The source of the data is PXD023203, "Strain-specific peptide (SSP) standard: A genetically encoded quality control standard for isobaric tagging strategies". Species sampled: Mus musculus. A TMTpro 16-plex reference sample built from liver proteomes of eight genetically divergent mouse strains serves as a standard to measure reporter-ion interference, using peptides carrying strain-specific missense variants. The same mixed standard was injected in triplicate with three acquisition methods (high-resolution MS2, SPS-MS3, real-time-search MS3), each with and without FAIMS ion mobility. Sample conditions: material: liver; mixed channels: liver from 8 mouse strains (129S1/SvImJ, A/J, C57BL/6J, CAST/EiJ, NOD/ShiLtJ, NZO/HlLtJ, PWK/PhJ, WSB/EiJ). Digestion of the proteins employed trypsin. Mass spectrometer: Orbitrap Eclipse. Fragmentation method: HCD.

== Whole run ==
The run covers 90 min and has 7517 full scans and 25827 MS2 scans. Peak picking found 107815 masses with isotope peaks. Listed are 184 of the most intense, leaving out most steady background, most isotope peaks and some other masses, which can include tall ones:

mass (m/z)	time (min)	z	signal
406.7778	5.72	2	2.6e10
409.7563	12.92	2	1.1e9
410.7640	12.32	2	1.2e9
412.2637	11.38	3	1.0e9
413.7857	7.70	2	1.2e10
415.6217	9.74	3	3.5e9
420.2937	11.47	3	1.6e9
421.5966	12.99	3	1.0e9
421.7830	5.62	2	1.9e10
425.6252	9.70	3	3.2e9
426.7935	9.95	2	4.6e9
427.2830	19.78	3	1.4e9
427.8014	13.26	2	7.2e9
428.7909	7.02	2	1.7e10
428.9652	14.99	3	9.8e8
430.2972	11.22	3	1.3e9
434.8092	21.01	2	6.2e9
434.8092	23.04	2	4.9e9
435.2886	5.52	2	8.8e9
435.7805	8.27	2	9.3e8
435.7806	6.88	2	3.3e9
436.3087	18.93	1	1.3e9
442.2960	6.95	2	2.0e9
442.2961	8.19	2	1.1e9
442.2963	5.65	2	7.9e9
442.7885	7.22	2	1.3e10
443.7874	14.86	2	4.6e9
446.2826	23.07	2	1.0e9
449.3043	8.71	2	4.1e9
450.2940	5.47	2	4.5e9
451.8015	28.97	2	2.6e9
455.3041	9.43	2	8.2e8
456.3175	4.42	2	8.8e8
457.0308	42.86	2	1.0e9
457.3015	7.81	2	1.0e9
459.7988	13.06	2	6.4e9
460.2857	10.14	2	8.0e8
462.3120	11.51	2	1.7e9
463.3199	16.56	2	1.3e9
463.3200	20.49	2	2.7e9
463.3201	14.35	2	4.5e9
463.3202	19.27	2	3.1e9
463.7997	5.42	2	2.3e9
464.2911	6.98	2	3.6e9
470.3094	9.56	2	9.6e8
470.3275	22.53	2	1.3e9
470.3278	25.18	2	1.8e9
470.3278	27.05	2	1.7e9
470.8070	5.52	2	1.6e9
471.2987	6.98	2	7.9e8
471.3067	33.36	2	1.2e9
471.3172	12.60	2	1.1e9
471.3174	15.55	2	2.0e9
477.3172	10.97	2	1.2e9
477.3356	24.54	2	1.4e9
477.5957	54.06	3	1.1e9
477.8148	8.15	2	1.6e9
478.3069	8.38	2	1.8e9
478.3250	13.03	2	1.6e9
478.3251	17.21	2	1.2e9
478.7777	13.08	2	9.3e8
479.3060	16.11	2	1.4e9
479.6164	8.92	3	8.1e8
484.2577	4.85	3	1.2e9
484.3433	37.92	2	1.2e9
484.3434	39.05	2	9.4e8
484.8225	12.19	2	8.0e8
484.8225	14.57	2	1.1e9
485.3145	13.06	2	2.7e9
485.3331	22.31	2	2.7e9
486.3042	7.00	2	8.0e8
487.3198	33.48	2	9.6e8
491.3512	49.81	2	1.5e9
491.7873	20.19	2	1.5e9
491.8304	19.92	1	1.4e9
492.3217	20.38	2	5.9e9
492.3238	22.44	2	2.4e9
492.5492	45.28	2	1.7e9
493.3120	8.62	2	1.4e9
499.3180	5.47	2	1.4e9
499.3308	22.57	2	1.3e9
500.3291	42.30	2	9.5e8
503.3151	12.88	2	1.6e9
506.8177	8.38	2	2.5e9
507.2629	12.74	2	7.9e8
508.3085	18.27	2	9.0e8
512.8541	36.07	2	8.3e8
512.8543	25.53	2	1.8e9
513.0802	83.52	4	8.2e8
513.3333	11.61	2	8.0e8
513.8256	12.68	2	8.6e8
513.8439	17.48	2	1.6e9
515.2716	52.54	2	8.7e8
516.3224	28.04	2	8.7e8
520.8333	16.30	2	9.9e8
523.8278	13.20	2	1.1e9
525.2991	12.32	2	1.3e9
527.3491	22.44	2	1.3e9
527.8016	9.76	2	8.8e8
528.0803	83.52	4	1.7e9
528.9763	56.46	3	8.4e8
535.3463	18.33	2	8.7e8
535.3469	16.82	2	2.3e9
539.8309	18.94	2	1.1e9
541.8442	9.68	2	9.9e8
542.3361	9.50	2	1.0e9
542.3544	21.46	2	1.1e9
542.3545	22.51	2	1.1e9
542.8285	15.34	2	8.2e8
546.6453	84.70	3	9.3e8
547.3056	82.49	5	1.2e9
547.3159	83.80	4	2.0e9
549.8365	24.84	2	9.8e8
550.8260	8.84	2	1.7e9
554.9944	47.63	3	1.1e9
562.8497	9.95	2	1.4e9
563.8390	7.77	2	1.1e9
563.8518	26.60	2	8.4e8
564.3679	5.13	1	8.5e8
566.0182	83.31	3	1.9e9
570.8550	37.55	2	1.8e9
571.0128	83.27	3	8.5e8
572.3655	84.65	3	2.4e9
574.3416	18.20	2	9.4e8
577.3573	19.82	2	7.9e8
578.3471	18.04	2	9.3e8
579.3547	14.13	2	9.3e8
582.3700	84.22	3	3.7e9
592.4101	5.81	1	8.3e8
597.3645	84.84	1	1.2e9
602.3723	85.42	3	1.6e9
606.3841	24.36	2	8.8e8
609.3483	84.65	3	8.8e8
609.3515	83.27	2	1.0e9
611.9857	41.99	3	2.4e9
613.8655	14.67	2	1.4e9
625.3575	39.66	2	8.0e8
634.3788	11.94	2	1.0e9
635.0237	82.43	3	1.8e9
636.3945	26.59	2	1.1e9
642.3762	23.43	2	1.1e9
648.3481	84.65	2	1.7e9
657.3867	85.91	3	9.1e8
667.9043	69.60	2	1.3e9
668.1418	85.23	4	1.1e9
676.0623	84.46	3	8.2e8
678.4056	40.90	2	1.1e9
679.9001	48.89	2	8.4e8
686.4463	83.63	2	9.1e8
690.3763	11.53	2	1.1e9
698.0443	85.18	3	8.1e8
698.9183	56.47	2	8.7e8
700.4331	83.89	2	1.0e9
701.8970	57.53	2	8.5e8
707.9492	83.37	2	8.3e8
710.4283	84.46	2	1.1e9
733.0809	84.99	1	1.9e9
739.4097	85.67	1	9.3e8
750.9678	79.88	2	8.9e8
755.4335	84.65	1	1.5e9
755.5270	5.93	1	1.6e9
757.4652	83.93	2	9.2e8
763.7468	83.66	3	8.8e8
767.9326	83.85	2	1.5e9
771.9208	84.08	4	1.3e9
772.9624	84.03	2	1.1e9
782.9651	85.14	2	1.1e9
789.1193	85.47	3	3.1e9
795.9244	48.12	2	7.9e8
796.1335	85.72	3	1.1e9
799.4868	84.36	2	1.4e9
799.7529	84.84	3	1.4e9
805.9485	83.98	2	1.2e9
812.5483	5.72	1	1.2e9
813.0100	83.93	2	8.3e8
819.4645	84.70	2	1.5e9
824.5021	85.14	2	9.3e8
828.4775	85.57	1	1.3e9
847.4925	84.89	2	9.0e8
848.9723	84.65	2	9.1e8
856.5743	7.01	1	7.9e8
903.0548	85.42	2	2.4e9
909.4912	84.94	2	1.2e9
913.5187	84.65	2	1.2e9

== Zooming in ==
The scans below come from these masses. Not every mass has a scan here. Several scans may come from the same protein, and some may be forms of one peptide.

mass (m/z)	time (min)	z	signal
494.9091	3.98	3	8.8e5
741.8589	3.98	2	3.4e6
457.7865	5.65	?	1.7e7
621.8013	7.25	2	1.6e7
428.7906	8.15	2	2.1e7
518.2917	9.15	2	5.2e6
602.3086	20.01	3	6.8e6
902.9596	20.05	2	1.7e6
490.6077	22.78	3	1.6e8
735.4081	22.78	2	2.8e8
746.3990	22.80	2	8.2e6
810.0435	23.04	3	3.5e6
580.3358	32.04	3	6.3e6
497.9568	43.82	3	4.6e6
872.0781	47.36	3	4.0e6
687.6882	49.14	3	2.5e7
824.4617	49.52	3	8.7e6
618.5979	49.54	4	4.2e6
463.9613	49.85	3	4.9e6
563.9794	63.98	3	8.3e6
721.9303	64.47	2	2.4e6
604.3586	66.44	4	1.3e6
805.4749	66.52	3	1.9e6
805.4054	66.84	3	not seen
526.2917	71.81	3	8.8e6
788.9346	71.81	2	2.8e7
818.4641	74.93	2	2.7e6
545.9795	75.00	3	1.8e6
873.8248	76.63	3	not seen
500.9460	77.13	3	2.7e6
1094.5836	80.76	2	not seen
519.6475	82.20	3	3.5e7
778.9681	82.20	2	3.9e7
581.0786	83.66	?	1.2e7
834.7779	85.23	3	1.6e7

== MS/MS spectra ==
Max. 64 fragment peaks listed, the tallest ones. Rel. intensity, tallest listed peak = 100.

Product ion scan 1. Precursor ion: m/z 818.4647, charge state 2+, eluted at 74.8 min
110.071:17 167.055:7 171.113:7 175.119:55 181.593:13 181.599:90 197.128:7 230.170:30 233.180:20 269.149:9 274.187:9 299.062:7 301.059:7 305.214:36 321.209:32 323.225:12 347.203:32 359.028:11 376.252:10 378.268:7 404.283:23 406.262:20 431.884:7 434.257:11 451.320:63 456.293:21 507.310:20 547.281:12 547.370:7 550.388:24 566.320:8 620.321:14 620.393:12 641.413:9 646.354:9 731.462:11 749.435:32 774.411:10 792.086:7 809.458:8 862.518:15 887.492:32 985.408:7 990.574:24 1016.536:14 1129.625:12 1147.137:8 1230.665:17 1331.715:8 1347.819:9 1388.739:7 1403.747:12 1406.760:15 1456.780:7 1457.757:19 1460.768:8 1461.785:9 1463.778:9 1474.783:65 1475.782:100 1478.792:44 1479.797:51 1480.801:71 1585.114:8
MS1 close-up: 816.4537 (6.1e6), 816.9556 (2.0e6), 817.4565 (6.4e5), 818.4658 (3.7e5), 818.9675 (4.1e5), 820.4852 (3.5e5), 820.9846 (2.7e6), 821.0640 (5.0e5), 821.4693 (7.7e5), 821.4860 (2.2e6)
Fragment assignments: 175.119 y1 | 347.203 y3 | 547.281 y5 | 646.354 y6 | 774.411 y7 | 887.492 y8 | 1016.536 y9 | 1129.625 y10 | 1230.665 y11 | 406.262 b1 | 507.310 b2 | 620.393 b3 | 749.435 b4 | 862.518 b5 | 990.574 b6 | 378.268 a1 | 809.458 precursor-H2O^2 | 305.214 whole tag
What it could be:
- [TMTpro]-TTIELQVAEATR [high]
From: Polymeric immunoglobulin receptor (Pigr, O70570)

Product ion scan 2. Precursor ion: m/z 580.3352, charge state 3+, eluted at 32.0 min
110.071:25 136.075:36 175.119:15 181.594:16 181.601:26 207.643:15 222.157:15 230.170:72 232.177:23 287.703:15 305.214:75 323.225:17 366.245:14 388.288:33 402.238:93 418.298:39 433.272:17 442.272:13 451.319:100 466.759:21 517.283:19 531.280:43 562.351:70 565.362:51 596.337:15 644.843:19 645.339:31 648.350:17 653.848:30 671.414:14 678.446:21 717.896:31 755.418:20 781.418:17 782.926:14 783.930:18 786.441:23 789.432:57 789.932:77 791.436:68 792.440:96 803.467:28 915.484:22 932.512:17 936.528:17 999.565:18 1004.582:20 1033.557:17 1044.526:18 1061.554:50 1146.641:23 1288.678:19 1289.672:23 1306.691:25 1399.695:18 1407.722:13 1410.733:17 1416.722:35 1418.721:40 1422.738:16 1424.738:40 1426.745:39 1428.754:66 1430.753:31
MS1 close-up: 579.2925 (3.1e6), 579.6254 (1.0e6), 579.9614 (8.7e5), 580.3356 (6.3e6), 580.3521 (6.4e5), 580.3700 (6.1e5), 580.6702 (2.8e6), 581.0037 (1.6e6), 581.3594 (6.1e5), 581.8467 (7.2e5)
Fragment assignments: 451.319 y1 | 565.362 y2 | 678.446 y3 | 936.528 y5 | 418.298 b1 | 287.703 b2^2 | 803.467 b4 | 402.238 b4^2 | 932.512 b5 | 466.759 b5^2 | 1061.554 b6 | 531.280 b6^2 | 1288.678 b8 | 644.843 b8^2 | 671.414 b3-NH3 | 786.441 b4-NH3 | 915.484 b5-NH3 | 1044.526 b6-NH3 | 1033.557 a6 | 305.214 whole tag | 1289.672 b8 M+1
What it could be:
- [TMTpro]-IRNDEELNK[TMTpro] [high]
From: Histone H2A.J (H2aj, Q8R1M2) (or a close relative)

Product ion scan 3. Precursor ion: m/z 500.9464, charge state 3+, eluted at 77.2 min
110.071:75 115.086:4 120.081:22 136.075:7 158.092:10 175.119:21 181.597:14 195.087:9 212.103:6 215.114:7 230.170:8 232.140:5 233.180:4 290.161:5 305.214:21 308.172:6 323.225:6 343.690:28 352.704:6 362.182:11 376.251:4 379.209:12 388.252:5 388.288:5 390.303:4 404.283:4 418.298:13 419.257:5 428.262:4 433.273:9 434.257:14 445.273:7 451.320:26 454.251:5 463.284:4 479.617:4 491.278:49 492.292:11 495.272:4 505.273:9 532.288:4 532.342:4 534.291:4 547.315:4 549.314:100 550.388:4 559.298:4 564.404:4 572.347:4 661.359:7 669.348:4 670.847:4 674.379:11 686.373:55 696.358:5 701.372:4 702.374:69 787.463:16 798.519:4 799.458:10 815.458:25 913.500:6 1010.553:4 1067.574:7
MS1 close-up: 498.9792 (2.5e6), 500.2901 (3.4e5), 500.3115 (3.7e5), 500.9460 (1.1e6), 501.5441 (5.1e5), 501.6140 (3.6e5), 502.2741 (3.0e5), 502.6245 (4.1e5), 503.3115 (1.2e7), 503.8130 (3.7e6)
Fragment assignments: 175.119 y1 | 232.140 y2 | 379.209 y3 | 492.292 y4 | 549.314 y5 | 686.373 y6 | 343.690 y6^2 | 799.458 y7 | 913.500 y8 | 1010.553 y9 | 1067.574 y10 | 534.291 y10^2 | 434.257 b1 | 491.278 b2 | 702.374 b4 | 815.458 b5 | 505.273 b7^2 | 158.092 y1-NH3 | 215.114 y2-NH3 | 362.182 y3-NH3 | 181.597 y3-NH3^2 | 532.288 y5-NH3 | 669.348 y6-NH3 | 463.284 a2 | 674.379 a4 | 787.463 a5 | 495.272 precursor-NH3^3 | 195.087 HG internal | 212.103 PN internal | 308.172 LHG internal | 110.071 immonium H | 120.081 immonium F | 305.214 whole tag
What it could be:
- [TMTpro]-T[Formyl]GPNLHGLFGR [fairly high]
From: Cytochrome c, somatic (Cycs, P62897)

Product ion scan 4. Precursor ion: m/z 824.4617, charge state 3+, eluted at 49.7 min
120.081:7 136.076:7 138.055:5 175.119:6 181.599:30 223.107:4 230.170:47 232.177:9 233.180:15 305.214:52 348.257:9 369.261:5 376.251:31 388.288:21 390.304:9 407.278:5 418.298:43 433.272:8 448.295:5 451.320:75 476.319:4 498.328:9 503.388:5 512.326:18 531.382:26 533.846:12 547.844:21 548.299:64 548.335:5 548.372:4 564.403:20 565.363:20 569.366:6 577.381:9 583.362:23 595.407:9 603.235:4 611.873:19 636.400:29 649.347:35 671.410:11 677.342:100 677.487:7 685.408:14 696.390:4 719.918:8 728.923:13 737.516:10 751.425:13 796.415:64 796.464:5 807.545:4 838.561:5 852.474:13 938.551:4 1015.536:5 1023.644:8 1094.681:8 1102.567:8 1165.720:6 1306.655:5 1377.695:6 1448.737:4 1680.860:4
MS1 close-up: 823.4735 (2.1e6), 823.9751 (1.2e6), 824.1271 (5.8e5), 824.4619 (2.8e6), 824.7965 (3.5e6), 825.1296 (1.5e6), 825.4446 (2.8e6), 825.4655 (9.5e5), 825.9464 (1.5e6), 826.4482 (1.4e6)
Fragment assignments: 451.320 y1 | 565.363 y2 | 636.400 y3 | 751.425 y4 | 852.474 y5 | 1015.536 y6 | 1102.567 y7 | 1306.655 y9 | 1377.695 y10 | 1448.737 y11 | 737.516 b1 | 369.261 b1^2 | 838.561 b2 | 448.295 b3^2 | 1023.644 b4 | 512.326 b4^2 | 1094.681 b5 | 547.844 b5^2 | 1165.720 b6 | 583.362 b6^2 | 611.873 b7^2 | 685.408 b8^2 | 728.923 b9^2 | 548.335 y2-NH3 | 719.918 b9-H2O^2 | 120.081 immonium F | 136.076 immonium Y | 305.214 whole tag
What it could be:
- [TMTpro]-K[TMTpro]TGQAAGFSYTDANK[TMTpro] [high]
From: Cytochrome c, somatic (Cycs, P62897)

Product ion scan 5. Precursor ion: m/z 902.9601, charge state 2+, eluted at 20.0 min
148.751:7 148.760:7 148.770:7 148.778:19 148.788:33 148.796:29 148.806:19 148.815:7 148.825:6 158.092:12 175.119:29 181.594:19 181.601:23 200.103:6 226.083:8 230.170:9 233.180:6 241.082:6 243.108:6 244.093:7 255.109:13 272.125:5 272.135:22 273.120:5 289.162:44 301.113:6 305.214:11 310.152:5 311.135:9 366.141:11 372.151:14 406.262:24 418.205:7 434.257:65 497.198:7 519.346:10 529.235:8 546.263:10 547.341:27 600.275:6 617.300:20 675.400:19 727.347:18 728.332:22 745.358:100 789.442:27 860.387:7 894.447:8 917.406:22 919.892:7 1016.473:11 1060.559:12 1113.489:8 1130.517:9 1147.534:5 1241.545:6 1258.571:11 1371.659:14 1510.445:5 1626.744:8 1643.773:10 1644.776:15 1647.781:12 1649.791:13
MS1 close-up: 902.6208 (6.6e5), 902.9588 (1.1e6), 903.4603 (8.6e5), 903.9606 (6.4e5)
Fragment assignments: 175.119 y1 | 289.162 y2 | 418.205 y3 | 546.263 y4 | 617.300 y5 | 745.358 y6 | 860.387 y7 | 917.406 y8 | 1016.473 y9 | 1130.517 y10 | 1258.571 y11 | 1371.659 y12 | 434.257 b1 | 547.341 b2 | 675.400 b3 | 789.442 b4 | 1060.559 b7 | 158.092 y1-NH3 | 272.135 y2-NH3 | 529.235 y4-NH3 | 600.275 y5-NH3 | 727.347 y6-H2O | 728.332 y6-NH3 | 1113.489 y10-NH3 | 1241.545 y11-NH3 | 406.262 a1 | 519.346 a2 | 894.447 precursor-NH3^2 | 200.103 QA internal | 243.108 QN internal | 244.093 DQ internal | 272.125 VGD internal | 301.113 GDQ internal | 372.151 QEN internal | 305.214 whole tag
What it could be:
- [TMTpro]-EIQNVGDQAQENR [high]
From: Polymeric immunoglobulin receptor (Pigr, O70570)

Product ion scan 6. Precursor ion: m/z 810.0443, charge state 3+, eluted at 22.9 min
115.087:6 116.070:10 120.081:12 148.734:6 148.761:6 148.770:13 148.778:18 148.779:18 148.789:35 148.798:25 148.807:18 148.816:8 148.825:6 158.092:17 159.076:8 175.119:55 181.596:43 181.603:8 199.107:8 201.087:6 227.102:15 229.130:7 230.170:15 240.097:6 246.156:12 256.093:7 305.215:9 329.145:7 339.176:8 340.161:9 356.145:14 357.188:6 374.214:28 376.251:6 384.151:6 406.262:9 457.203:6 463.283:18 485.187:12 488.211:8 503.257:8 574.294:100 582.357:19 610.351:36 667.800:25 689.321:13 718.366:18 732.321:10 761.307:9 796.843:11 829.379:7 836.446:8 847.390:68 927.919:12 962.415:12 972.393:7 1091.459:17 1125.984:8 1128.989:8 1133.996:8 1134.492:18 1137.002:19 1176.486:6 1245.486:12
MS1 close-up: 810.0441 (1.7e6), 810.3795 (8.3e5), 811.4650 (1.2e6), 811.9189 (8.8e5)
Fragment assignments: 175.119 y1 | 246.156 y2 | 374.214 y3 | 503.257 y4 | 574.294 y5 | 689.321 y6 | 847.390 y8 | 962.415 y9 | 1091.459 y10 | 667.800 y12^2 | 732.321 y13^2 | 796.843 y14^2 | 406.262 b1 | 463.283 b2 | 610.351 b3 | 836.446 b5 | 927.919 b14^2 | 158.092 y1-NH3 | 229.130 y2-NH3 | 357.188 y3-NH3 | 829.379 y8-H2O | 582.357 a3 | 159.076 GT internal | 199.107 PE-CO internal | 201.087 AE internal | 227.102 PE internal | 329.145 AEQ internal | 356.145 PEE internal | 485.187 PEEE internal | 488.211 SRED internal | 120.081 immonium F | 305.215 whole tag
What it could be:
- [TMTpro]-TGFPEEESREDGTDAEQAR [high]
From: Transport and Golgi organization protein 1 homolog (Mia3, Q8BI84)

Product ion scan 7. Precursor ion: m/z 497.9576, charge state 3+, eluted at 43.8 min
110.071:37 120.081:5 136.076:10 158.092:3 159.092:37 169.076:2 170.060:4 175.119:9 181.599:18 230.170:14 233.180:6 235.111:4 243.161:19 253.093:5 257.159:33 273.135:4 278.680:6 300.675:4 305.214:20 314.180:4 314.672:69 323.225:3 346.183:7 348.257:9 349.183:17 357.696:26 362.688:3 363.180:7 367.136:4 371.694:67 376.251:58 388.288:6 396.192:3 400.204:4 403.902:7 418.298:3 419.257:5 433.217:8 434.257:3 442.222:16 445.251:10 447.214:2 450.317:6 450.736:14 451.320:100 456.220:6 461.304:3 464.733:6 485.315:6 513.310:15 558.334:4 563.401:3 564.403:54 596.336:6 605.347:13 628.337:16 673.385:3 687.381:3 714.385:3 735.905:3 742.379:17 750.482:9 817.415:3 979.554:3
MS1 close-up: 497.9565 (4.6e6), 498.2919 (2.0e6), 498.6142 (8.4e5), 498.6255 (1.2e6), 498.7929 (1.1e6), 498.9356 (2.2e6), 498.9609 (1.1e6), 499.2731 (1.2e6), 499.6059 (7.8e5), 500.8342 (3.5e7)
Fragment assignments: 451.320 y1 | 564.403 y2 | 750.482 y3 | 979.554 y5 | 376.251 b1 | 513.310 b2 | 257.159 b2^2 | 628.337 b3 | 314.672 b3^2 | 742.379 b4 | 371.694 b4^2 | 464.733 b5^2 | 362.688 b4-H2O^2 | 363.180 b4-NH3^2 | 456.220 b5-NH3^2 | 348.257 a1 | 485.315 a2 | 714.385 a4 | 253.093 HD internal | 367.136 HDN internal | 110.071 immonium H | 159.092 immonium W | 305.214 whole tag
What it could be:
- [TMTpro]-AHDNWLK[TMTpro] [high]
From: Transport and Golgi organization protein 1 homolog (Mia3, Q8BI84)

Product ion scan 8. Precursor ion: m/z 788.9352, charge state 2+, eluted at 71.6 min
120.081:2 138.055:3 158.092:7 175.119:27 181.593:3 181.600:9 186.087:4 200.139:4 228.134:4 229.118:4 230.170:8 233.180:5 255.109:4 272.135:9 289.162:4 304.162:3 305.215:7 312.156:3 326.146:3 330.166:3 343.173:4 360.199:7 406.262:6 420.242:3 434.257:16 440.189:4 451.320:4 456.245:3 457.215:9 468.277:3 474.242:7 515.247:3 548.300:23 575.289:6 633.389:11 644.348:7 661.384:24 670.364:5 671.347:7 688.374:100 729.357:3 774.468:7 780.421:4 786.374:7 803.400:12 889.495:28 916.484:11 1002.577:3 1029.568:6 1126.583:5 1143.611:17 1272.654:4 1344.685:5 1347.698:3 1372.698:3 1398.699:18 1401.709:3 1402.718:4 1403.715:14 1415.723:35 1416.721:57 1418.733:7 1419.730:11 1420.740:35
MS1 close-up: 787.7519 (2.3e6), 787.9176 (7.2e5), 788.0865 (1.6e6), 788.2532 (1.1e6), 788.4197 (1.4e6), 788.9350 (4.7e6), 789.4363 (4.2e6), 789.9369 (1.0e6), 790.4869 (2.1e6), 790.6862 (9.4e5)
Fragment assignments: 175.119 y1 | 289.162 y2 | 360.199 y3 | 474.242 y4 | 575.289 y5 | 688.374 y6 | 803.400 y7 | 916.484 y8 | 1029.568 y9 | 1143.611 y10 | 434.257 b1 | 548.300 b2 | 661.384 b3 | 774.468 b4 | 889.495 b5 | 1002.577 b6 | 158.092 y1-NH3 | 272.135 y2-NH3 | 343.173 y3-NH3 | 457.215 y4-NH3 | 670.364 y6-H2O | 671.347 y6-NH3 | 786.374 y7-NH3 | 1126.583 y10-NH3 | 406.262 a1 | 633.389 a3 | 780.421 precursor-NH3^2 | 186.087 NA internal | 200.139 NI-CO internal | 228.134 NI internal | 229.118 ID internal | 312.156 DLT-H2O internal | 330.166 DLT internal | 456.245 NIID internal | 305.215 whole tag
What it could be:
- [TMTpro]-ENIIDLTNANR [high]
From: Major urinary protein 20 (Mup20, Q5FW60)

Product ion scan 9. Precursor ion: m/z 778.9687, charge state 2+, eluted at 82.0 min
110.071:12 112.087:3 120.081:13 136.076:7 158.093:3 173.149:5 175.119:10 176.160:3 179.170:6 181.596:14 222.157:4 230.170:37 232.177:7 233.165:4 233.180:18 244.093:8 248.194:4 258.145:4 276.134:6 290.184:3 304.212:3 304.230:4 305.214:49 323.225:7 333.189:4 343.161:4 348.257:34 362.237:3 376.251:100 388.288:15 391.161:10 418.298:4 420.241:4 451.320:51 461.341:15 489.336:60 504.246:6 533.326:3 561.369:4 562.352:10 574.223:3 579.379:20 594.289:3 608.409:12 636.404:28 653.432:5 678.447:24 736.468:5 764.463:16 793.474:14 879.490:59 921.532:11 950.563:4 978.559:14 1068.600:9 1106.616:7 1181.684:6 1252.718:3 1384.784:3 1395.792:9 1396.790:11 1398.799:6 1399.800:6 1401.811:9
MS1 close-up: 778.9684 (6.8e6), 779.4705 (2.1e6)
Fragment assignments: 451.320 y1 | 579.379 y2 | 678.447 y3 | 793.474 y4 | 921.532 y5 | 1068.600 y6 | 1181.684 y7 | 376.251 b1 | 489.336 b2 | 636.404 b3 | 764.463 b4 | 879.490 b5 | 978.559 b6 | 1106.616 b7 | 561.369 y2-H2O | 562.352 y2-NH3 | 348.257 a1 | 461.341 a2 | 608.409 a3 | 736.468 a4 | 950.563 a6 | 244.093 QD internal | 276.134 FQ internal | 343.161 QDV internal | 391.161 FQD internal | 504.246 LFQD internal | 120.081 immonium F | 305.214 whole tag
What it could be:
- [TMTpro]-ALFQDVQK[TMTpro] [high]
From: Ferritin light chain 1 (Ftl1, P29391)

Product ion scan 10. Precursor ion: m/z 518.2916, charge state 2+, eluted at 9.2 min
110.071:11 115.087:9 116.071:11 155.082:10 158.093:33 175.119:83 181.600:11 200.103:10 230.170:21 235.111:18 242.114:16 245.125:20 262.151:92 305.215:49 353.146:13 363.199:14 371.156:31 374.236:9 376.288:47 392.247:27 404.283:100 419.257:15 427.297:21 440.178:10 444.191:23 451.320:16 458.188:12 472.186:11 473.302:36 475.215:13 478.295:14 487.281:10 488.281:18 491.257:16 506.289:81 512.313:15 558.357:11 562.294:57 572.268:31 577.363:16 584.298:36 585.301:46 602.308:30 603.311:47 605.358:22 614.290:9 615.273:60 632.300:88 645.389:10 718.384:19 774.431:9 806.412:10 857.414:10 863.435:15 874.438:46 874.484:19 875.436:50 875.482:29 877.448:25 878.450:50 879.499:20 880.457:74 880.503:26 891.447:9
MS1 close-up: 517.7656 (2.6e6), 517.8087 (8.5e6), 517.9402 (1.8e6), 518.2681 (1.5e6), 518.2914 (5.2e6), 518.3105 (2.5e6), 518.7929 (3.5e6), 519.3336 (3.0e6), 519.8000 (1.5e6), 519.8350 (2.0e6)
Fragment assignments: 175.119 y1 | 262.151 y2 | 632.300 y6 | 404.283 b1 | 558.357 b3 | 645.389 b4 | 774.431 b5 | 158.093 y1-NH3 | 245.125 y2-NH3 | 614.290 y6-H2O | 615.273 y6-NH3 | 376.288 a1 | 242.114 PGS internal | 371.156 PGSE internal | 458.188 PGSES internal | 305.215 whole tag
What it could be:
- [TMTpro]-VPGSESR [high]
From: Transport and Golgi organization protein 1 homolog (Mia3, Q8BI84)

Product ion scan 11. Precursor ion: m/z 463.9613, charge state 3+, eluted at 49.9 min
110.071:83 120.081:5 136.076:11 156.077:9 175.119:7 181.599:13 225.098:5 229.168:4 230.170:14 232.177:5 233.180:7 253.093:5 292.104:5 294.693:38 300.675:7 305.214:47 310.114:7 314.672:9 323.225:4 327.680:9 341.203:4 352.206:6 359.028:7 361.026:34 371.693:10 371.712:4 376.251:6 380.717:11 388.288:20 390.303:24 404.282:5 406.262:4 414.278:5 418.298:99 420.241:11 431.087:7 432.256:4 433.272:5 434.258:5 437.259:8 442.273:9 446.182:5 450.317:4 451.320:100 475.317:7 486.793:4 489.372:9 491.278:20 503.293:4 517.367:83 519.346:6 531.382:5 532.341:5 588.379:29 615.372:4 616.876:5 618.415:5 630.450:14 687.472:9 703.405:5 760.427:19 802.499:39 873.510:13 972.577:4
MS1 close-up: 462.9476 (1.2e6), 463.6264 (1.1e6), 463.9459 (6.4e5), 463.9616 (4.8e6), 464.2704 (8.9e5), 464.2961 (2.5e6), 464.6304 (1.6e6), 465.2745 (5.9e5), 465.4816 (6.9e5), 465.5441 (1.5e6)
Fragment assignments: 451.320 y1 | 588.379 y2 | 294.693 y2^2 | 703.405 y3 | 352.206 y3^2 | 760.427 y4 | 380.717 y4^2 | 873.510 y5 | 437.259 y5^2 | 972.577 y6 | 486.793 y6^2 | 418.298 b1 | 517.367 b2 | 630.450 b3 | 687.472 b4 | 802.499 b5 | 371.712 y4-H2O^2 | 390.303 a1 | 489.372 a2 | 225.098 DH-CO internal | 253.093 DH internal | 310.114 GDH internal | 110.071 immonium H | 305.214 whole tag
What it could be:
- [TMTpro]-LVIGDHK[TMTpro] [high]
From: Small acidic protein (Smap, Q9R0P4)

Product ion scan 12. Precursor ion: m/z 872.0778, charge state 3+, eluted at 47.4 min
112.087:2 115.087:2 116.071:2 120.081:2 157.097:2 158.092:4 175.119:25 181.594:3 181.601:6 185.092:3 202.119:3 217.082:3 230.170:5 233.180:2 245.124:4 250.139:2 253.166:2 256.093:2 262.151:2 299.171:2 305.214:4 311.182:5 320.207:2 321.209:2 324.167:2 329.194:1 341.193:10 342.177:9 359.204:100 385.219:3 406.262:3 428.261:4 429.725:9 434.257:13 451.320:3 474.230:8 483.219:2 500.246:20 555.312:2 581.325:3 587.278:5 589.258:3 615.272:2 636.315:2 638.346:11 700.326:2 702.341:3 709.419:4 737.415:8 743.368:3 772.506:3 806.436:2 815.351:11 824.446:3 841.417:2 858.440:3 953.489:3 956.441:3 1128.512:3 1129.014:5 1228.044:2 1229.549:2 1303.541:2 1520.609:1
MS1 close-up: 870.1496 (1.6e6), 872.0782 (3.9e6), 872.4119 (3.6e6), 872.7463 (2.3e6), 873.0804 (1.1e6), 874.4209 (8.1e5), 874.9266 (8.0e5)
Fragment assignments: 175.119 y1 | 262.151 y2 | 359.204 y3 | 474.230 y4 | 589.258 y5 | 858.440 y7 | 429.725 y7^2 | 587.278 y10^2 | 434.257 b1 | 581.325 b2 | 638.346 b3 | 737.415 b4 | 824.446 b5 | 953.489 b6 | 1128.512 b18^2 | 158.092 y1-NH3 | 245.124 y2-NH3 | 341.193 y3-H2O | 342.177 y3-NH3 | 841.417 y7-NH3 | 956.441 y8-NH3 | 806.436 b5-H2O | 406.262 a1 | 709.419 a4 | 157.097 GV internal | 185.092 PS internal | 217.082 SE internal | 385.219 DLR internal | 500.246 DLRD internal | 112.087 immonium R-NH3 | 120.081 immonium F | 305.214 whole tag | 1129.014 b18^2 M+1
What it could be:
- [TMTpro]-EFGVSESQGTDAEDLRDDPSR [high]
From: Transport and Golgi organization protein 1 homolog (Mia3, Q8BI84)

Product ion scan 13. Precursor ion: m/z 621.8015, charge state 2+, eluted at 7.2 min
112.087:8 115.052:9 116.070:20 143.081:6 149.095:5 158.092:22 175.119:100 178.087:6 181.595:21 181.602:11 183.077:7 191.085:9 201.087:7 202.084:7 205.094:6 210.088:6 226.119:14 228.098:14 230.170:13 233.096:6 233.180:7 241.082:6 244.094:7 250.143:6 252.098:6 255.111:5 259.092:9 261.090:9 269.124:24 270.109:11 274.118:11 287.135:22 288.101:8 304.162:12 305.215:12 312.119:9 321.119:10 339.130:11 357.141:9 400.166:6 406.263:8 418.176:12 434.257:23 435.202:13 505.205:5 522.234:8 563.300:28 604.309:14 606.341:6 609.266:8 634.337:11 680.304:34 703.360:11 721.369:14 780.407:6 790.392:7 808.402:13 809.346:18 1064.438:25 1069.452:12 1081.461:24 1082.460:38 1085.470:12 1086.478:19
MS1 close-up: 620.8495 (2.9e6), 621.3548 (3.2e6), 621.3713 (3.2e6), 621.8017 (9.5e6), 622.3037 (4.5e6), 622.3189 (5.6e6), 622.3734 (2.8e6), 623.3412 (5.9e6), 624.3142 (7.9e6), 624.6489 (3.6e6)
Fragment assignments: 175.119 y1 | 304.162 y2 | 435.202 y3 | 522.234 y4 | 609.266 y5 | 680.304 y6 | 809.346 y7 | 434.257 b1 | 563.300 b2 | 634.337 b3 | 721.369 b4 | 808.402 b5 | 158.092 y1-NH3 | 287.135 y2-NH3 | 418.176 y3-NH3 | 505.205 y4-NH3 | 703.360 b4-H2O | 790.392 b5-H2O | 406.263 a1 | 606.341 a3 | 780.407 a5 | 183.077 EA-H2O internal | 201.087 EA internal | 233.096 ME-CO internal | 261.090 ME internal | 112.087 immonium R-NH3 | 305.215 whole tag
What it could be:
- [TMTpro]-EEASSMER [high]
From: Major urinary protein 20 (Mup20, Q5FW60)

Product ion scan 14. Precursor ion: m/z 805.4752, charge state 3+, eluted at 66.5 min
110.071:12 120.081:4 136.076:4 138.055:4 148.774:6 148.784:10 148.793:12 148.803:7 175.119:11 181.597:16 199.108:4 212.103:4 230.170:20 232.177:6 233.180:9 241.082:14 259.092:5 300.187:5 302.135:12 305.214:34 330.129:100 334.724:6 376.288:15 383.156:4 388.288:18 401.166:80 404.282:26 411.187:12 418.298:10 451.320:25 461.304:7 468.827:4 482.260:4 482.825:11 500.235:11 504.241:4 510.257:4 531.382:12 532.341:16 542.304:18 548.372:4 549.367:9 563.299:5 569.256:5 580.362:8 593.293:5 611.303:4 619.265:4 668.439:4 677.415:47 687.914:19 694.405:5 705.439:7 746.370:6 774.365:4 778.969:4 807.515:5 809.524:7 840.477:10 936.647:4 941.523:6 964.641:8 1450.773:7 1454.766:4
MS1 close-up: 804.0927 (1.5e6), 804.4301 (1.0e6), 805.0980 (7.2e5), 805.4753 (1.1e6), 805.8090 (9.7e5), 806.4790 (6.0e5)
Fragment assignments: 451.320 y1 | 580.362 y2 | 677.415 y3 | 840.477 y4 | 941.523 y5 | 1450.773 y10 | 404.282 b1 | 532.341 b2 | 964.641 b3 | 482.825 b3^2 | 687.914 b7^2 | 778.969 b9-H2O^2 | 376.288 a1 | 936.647 a3 | 411.187 PPTD internal | 510.257 PPTDV internal | 611.303 PPTDVT internal | 136.076 immonium Y | 305.214 whole tag
What it could be:
- [TMTpro]-VQK[TMTpro]PPTDVTYPEK[TMTpro] [high]
From: NADH dehydrogenase (Ubiquinone) flavoprotein 3 (Ndufv3, Q91WP8)

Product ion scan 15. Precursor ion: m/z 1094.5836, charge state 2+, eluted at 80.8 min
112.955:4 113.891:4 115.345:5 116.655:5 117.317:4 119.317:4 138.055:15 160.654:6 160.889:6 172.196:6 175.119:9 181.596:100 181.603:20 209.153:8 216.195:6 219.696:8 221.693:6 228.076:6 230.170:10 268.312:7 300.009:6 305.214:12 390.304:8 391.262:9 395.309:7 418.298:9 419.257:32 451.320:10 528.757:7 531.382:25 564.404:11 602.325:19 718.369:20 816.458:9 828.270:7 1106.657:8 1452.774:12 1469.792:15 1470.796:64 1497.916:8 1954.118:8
Fragment assignments: 175.119 y1 | 602.325 y6 | 816.458 y8 | 1469.792 y15 | 419.257 b1 | 718.369 b4 | 1452.774 y15-NH3 | 391.262 a1 | 305.214 whole tag | 1470.796 y15 M+1
What it could be:
- [TMTpro]-NPSDPSVAGLETIPTATGR as its M+1 isotope [fairly high]
From: Delta(14)-sterol reductase TM7SF2 (Tm7sf2, Q71KT5)

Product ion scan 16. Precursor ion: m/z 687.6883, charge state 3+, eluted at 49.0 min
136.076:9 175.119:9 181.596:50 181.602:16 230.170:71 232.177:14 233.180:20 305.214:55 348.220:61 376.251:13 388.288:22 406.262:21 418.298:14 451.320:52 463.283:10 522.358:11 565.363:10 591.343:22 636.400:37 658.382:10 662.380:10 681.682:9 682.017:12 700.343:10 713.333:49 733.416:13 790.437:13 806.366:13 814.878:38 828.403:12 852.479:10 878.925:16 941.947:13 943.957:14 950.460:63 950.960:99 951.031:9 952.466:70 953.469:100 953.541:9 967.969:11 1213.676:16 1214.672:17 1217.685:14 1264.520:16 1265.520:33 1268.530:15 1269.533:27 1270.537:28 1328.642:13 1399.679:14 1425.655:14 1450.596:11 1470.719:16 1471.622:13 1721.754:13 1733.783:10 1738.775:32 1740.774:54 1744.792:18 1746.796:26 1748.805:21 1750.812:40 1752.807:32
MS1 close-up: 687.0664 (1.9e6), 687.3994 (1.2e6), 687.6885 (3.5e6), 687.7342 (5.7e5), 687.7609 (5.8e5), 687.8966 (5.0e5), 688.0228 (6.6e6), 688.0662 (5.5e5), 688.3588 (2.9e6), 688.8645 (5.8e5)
Compared with scan 4, this peptide measures about 410.32 Da lighter. The peaks in common include that scan's y1, y2 and y3.
Fragment assignments: 451.320 y1 | 565.363 y2 | 636.400 y3 | 1328.642 y9 | 1399.679 y10 | 700.343 y10^2 | 1470.719 y11 | 828.403 y13^2 | 406.262 b1 | 463.283 b2 | 591.343 b3 | 662.380 b4 | 733.416 b5 | 790.437 b6 | 1425.655 b11 | 681.682 precursor-H2O^3 | 682.017 precursor-NH3^3 | 136.076 immonium Y | 305.214 whole tag
What it could be:
- [TMTpro]-TGQAAGFSYTDANK[TMTpro] with a sodium ion in place of a proton (+21.982 Da); the site is not settled [fairly high]
From: Cytochrome c, somatic (Cycs, P62897)

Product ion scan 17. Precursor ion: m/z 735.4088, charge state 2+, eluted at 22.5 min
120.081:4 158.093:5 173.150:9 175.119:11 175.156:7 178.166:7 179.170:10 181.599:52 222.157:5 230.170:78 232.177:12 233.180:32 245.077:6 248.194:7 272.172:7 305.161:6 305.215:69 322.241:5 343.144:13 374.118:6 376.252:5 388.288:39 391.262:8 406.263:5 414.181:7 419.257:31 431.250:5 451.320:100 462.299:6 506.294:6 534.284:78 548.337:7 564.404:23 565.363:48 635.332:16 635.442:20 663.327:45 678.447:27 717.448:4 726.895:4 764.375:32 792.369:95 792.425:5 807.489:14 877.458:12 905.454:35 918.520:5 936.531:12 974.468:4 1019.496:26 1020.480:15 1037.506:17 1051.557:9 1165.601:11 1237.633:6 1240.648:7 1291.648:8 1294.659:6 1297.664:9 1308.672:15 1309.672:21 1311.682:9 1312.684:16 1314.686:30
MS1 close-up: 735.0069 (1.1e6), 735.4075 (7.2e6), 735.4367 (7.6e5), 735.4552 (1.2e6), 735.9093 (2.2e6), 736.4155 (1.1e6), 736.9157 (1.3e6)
Relative to scan 2, this peptide measures about 269.18 Da lighter. Shared peaks include that scan's y1, y2, y3 and y5. Moved by the same mass: scan 2's b4 to 534.284 (b2 here), b5 to 663.327 (b3 here), b6 to 792.369 (b4 here), b8 to 1019.496 (b6 here).
Fragment assignments: 451.320 y1 | 565.363 y2 | 678.447 y3 | 807.489 y4 | 936.531 y5 | 1051.557 y6 | 419.257 b1 | 534.284 b2 | 663.327 b3 | 792.369 b4 | 905.454 b5 | 1019.496 b6 | 548.337 y2-NH3 | 918.520 y5-H2O | 391.262 a1 | 506.294 a2 | 635.332 a3 | 764.375 a4 | 877.458 a5 | 726.895 precursor-NH3^2 | 245.077 DE internal | 374.118 DEE internal | 305.215 whole tag
What it could be:
- [TMTpro]-NDEELNK[TMTpro] [high]
From: Histone H2A.J (H2aj, Q8R1M2) (or a close relative)

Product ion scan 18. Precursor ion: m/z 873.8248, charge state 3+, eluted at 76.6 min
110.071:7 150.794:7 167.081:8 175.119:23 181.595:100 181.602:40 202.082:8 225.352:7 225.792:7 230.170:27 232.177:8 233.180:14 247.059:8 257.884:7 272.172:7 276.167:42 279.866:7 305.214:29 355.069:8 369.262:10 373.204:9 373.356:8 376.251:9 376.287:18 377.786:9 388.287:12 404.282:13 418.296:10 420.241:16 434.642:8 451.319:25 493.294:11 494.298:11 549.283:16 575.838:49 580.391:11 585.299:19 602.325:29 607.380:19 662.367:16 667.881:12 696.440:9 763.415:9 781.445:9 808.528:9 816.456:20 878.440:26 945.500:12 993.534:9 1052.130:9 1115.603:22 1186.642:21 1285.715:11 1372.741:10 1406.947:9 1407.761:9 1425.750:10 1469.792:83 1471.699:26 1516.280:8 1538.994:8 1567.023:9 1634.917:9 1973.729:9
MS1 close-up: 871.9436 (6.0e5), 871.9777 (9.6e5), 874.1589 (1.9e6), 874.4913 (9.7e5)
Fragment assignments: 175.119 y1 | 602.325 y6 | 816.456 y8 | 945.500 y9 | 1115.603 y11 | 1186.642 y12 | 1285.715 y13 | 1372.741 y14 | 1469.792 y15 | 369.262 b1^2 | 575.838 b5^2 | 667.881 b7^2 | 781.445 b10^2 | 585.299 y6-NH3 | 305.214 whole tag
What it could be:
- [TMTpro]-K[TMTpro]NPSDPSVAGLETIPTATGR [high]
From: Delta(14)-sterol reductase TM7SF2 (Tm7sf2, Q71KT5)

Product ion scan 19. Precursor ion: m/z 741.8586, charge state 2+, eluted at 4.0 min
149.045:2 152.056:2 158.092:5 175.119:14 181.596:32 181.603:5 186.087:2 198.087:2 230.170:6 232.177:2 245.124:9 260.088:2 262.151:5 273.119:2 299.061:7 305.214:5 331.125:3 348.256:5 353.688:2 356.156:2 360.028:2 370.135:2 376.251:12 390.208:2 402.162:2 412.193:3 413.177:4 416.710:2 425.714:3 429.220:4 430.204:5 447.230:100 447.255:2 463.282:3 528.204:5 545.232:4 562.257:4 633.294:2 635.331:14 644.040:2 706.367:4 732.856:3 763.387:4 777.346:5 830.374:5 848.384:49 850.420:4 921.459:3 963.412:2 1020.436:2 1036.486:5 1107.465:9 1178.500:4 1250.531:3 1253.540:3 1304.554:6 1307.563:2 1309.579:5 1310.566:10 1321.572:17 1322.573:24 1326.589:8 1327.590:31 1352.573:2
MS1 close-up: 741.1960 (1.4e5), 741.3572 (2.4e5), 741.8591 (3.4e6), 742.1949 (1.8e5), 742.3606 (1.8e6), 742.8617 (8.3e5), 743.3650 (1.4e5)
Fragment assignments: 175.119 y1 | 262.151 y2 | 390.208 y3 | 447.230 y4 | 562.257 y5 | 633.294 y6 | 777.346 y8 | 848.384 y9 | 963.412 y10 | 1020.436 y11 | 1107.465 y12 | 376.251 b1 | 463.282 b2 | 635.331 b4 | 706.367 b5 | 763.387 b6 | 850.420 b7 | 921.459 b8 | 1036.486 b9 | 158.092 y1-NH3 | 245.124 y2-NH3 | 429.220 y4-H2O | 430.204 y4-NH3 | 545.232 y5-NH3 | 830.374 y9-H2O | 348.256 a1 | 732.856 precursor-H2O^2 | 186.087 GQ internal | 260.088 SGD internal | 273.119 GQS internal | 331.125 SGDA internal | 305.214 whole tag
What it could be:
- [TMTpro]-ASGDAGSADGQSR [high]
From: Polymeric immunoglobulin receptor (Pigr, O70570)

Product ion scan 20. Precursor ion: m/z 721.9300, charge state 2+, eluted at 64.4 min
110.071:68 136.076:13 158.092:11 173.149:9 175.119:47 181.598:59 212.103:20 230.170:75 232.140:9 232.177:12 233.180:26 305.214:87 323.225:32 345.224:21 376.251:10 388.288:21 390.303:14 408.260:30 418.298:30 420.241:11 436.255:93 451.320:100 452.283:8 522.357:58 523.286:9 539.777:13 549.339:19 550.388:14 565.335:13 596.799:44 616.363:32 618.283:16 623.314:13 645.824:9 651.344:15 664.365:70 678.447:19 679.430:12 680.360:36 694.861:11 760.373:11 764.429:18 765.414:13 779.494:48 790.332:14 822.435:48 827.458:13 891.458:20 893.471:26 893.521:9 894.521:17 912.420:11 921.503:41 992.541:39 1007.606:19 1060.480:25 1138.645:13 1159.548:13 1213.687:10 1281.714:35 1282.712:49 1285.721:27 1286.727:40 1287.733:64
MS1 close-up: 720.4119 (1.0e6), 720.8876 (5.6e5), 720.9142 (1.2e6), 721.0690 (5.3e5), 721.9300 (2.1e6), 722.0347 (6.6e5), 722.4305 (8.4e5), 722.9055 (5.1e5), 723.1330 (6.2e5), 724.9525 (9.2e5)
Fragment assignments: 451.320 y1 | 522.357 y2 | 678.447 y4 | 779.494 y5 | 894.521 y6 | 1007.606 y7 | 436.255 b1 | 549.339 b2 | 664.365 b3 | 765.414 b4 | 822.435 b5 | 921.503 b6 | 992.541 b7 | 408.260 a1 | 305.214 whole tag
What it could be:
- [TMTpro]-MLDTGVAK[TMTpro] [high]
From: Transport and Golgi organization protein 1 homolog (Mia3, Q8BI84)

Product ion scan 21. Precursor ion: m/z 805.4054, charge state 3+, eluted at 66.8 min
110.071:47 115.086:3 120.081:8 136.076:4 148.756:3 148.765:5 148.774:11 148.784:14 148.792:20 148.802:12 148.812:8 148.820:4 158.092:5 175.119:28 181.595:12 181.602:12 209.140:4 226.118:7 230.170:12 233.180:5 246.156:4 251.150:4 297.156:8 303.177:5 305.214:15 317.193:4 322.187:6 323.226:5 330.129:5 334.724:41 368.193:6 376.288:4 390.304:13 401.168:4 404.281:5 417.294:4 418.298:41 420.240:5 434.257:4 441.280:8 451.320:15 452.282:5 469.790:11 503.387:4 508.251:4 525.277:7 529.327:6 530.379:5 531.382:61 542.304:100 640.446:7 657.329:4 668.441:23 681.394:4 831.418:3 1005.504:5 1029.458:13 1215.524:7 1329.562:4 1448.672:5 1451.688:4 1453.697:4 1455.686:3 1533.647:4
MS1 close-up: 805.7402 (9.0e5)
Fragment assignments: 175.119 y1 | 246.156 y2 | 317.193 y3 | 542.304 y5 | 657.329 y6 | 1029.458 y10 | 1215.524 y12 | 1329.562 y13 | 1533.647 y15 | 418.298 b1 | 531.382 b2 | 668.441 b3 | 334.724 b3^2 | 441.280 b5^2 | 469.790 b6^2 | 158.092 y1-NH3 | 525.277 y5-NH3 | 390.304 a1 | 503.387 a2 | 640.446 a3 | 226.118 PQ internal | 251.150 LH internal | 297.156 PQA internal | 368.193 PQAA internal | 110.071 immonium H | 120.081 immonium F | 305.214 whole tag
What it could be:
- [TMTpro]-ILHVNGFNGEGGEEDPQAAR [high]
From: Guanine nucleotide-binding protein G(s) subunit alpha isoforms XLas (Gnas, Q6R0H7)

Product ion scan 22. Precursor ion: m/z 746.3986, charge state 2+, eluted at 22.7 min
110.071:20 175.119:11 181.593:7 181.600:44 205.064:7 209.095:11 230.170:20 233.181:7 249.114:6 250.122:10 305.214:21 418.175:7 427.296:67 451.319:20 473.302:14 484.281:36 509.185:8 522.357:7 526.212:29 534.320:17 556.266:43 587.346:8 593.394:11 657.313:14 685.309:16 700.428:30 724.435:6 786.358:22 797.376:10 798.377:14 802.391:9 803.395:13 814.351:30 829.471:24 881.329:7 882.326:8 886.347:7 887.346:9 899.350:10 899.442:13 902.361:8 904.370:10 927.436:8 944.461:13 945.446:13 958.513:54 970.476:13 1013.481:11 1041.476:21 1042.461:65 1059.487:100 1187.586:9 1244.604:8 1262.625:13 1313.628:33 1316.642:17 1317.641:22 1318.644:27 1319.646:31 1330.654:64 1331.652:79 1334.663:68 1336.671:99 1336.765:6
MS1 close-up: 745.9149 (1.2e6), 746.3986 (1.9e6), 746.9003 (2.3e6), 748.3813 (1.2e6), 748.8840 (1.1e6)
Fragment assignments: 451.319 y1 | 829.471 y4 | 958.513 y5 | 814.351 b4 | 927.436 b5 | 1041.476 b6 | 786.358 a4 | 899.442 a5 | 1013.481 a6 | 305.214 whole tag
What it could be:
- [TMTpro]-NDEELNK[TMTpro] with a sodium ion in place of a proton (+21.982 Da) (unlocalised) [low]
From: Histone H2A.J (H2aj, Q8R1M2) (or a close relative), if the peptide is right

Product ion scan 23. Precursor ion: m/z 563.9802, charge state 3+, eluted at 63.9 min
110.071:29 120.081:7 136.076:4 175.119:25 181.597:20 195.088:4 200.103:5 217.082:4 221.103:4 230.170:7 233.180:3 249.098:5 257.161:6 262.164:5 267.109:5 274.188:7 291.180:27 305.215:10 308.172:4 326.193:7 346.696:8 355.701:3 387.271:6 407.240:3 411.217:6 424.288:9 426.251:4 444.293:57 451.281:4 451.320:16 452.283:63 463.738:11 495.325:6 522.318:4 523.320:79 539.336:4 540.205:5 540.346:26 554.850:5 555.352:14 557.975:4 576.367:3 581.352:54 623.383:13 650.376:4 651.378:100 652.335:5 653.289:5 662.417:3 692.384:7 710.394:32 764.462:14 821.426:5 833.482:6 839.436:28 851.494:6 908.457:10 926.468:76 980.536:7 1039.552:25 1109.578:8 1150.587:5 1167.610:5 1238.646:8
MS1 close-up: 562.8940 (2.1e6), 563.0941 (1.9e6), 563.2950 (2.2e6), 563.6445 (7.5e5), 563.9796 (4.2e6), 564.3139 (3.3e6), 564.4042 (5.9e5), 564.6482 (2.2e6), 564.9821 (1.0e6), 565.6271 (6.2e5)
Fragment assignments: 175.119 y1 | 274.188 y2 | 387.271 y3 | 444.293 y4 | 581.352 y5 | 291.180 y5^2 | 710.394 y6 | 355.701 y6^2 | 839.436 y7 | 926.468 y8 | 463.738 y8^2 | 1039.552 y9 | 1167.610 y10 | 1238.646 y11 | 452.283 b1 | 523.320 b2 | 651.378 b3 | 764.462 b4 | 851.494 b5 | 980.536 b6 | 1109.578 b7 | 652.335 b9^2 | 257.161 y2-NH3 | 692.384 y6-H2O | 346.696 y6-H2O^2 | 821.426 y7-H2O | 411.217 y7-H2O^2 | 908.457 y8-H2O | 1150.587 y10-NH3 | 833.482 b5-H2O | 424.288 a1 | 495.325 a2 | 623.383 a3 | 557.975 precursor-H2O^3 | 195.088 HG internal | 200.103 AQ internal | 217.082 SE internal | 249.098 EH-H2O internal | 267.109 EH internal | 308.172 HGI internal | 407.240 HGIV internal | 110.071 immonium H | 120.081 immonium F | 305.215 whole tag
What it could be:
- [TMTpro]-FAQLSEEHGIVR [high]
From: Major urinary protein 20 (Mup20, Q5FW60)

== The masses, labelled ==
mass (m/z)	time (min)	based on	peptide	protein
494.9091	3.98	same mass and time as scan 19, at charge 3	[TMTpro]-ASGDAGSADGQSR	Pigr
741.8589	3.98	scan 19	[TMTpro]-ASGDAGSADGQSR	Pigr
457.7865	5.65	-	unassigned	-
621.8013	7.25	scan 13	[TMTpro]-EEASSMER	Mup20
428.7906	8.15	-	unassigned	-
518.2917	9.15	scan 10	[TMTpro]-VPGSESR	Mia3
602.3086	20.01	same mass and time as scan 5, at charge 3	[TMTpro]-EIQNVGDQAQENR	Pigr
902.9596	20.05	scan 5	[TMTpro]-EIQNVGDQAQENR	Pigr
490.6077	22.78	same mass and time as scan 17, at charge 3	[TMTpro]-NDEELNK[TMTpro]	H2aj (or a close relative)
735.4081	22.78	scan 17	[TMTpro]-NDEELNK[TMTpro]	H2aj (or a close relative)
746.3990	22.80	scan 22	[TMTpro]-NDEELNK[TMTpro], carrying a sodium ion in place of a proton (+21.982 Da) at an undetermined site (only a guess)	H2aj (or a close relative), if the peptide is right
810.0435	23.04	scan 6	[TMTpro]-TGFPEEESREDGTDAEQAR	Mia3
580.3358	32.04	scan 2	[TMTpro]-IRNDEELNK[TMTpro]	H2aj (or a close relative)
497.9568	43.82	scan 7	[TMTpro]-AHDNWLK[TMTpro]	Mia3
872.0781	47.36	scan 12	[TMTpro]-EFGVSESQGTDAEDLRDDPSR	Mia3
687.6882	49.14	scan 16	[TMTpro]-TGQAAGFSYTDANK[TMTpro] with a sodium ion in place of a proton (+21.982 Da) (unlocalised)	Cycs
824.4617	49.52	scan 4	[TMTpro]-K[TMTpro]TGQAAGFSYTDANK[TMTpro]	Cycs
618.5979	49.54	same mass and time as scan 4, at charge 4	[TMTpro]-K[TMTpro]TGQAAGFSYTDANK[TMTpro]	Cycs
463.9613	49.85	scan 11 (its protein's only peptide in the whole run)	[TMTpro]-LVIGDHK[TMTpro]	Smap (rests on one peptide)
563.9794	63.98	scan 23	[TMTpro]-FAQLSEEHGIVR	Mup20
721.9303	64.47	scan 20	[TMTpro]-MLDTGVAK[TMTpro]	Mia3
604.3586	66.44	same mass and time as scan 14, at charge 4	[TMTpro]-VQK[TMTpro]PPTDVTYPEK[TMTpro]	Ndufv3
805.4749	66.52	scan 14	[TMTpro]-VQK[TMTpro]PPTDVTYPEK[TMTpro]	Ndufv3
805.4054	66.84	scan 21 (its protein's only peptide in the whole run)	[TMTpro]-ILHVNGFNGEGGEEDPQAAR	Gnas (rests on one peptide)
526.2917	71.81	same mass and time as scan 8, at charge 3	[TMTpro]-ENIIDLTNANR	Mup20
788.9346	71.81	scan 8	[TMTpro]-ENIIDLTNANR	Mup20
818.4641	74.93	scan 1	[TMTpro]-TTIELQVAEATR	Pigr
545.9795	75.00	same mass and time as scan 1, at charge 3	[TMTpro]-TTIELQVAEATR	Pigr
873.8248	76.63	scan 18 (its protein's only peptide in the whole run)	[TMTpro]-K[TMTpro]NPSDPSVAGLETIPTATGR	Tm7sf2 (rests on one peptide)
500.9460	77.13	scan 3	[TMTpro]-T[Formyl]GPNLHGLFGR	Cycs
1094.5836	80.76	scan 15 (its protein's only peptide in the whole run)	[TMTpro]-NPSDPSVAGLETIPTATGR as its M+1 isotope	Tm7sf2 (rests on one peptide)
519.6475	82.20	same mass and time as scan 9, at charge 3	[TMTpro]-ALFQDVQK[TMTpro]	Ftl1
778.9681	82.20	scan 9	[TMTpro]-ALFQDVQK[TMTpro]	Ftl1
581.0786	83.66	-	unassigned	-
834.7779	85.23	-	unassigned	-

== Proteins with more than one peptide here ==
- Scans 1, 5 and 19: 3 peptides of Polymeric immunoglobulin receptor (Pigr, O70570). These scans cover residues 450-461 and 615-640 of its 771 residues.
- Scans 2 and 17: 2 peptides of Histone H2A.J (H2aj, Q8R1M2). These scans cover residues 88-96 of its 129 residues. Each could also come from a close relative. Scan 22 may belong here too.
- Scans 3, 4 and 16: 3 peptides of Cytochrome c, somatic (Cycs, P62897). These scans cover residues 29-54 of its 105 residues.
- Scans 6, 7, 10, 12 and 20: 5 peptides of Transport and Golgi organization protein 1 homolog (Mia3, Q8BI84). These scans cover residues 243-249, 652-670, 865-885, 974-981 and 1625-1631 of its 1930 residues.
- Scans 8, 13 and 23: 3 peptides of Major urinary protein 20 (Mup20, Q5FW60). These scans cover residues 20-27 and 153-175 of its 181 residues.
- Scans 15 and 18: 2 peptides of Delta(14)-sterol reductase TM7SF2 (Tm7sf2, Q71KT5). These scans cover residues 316-335 of its 418 residues.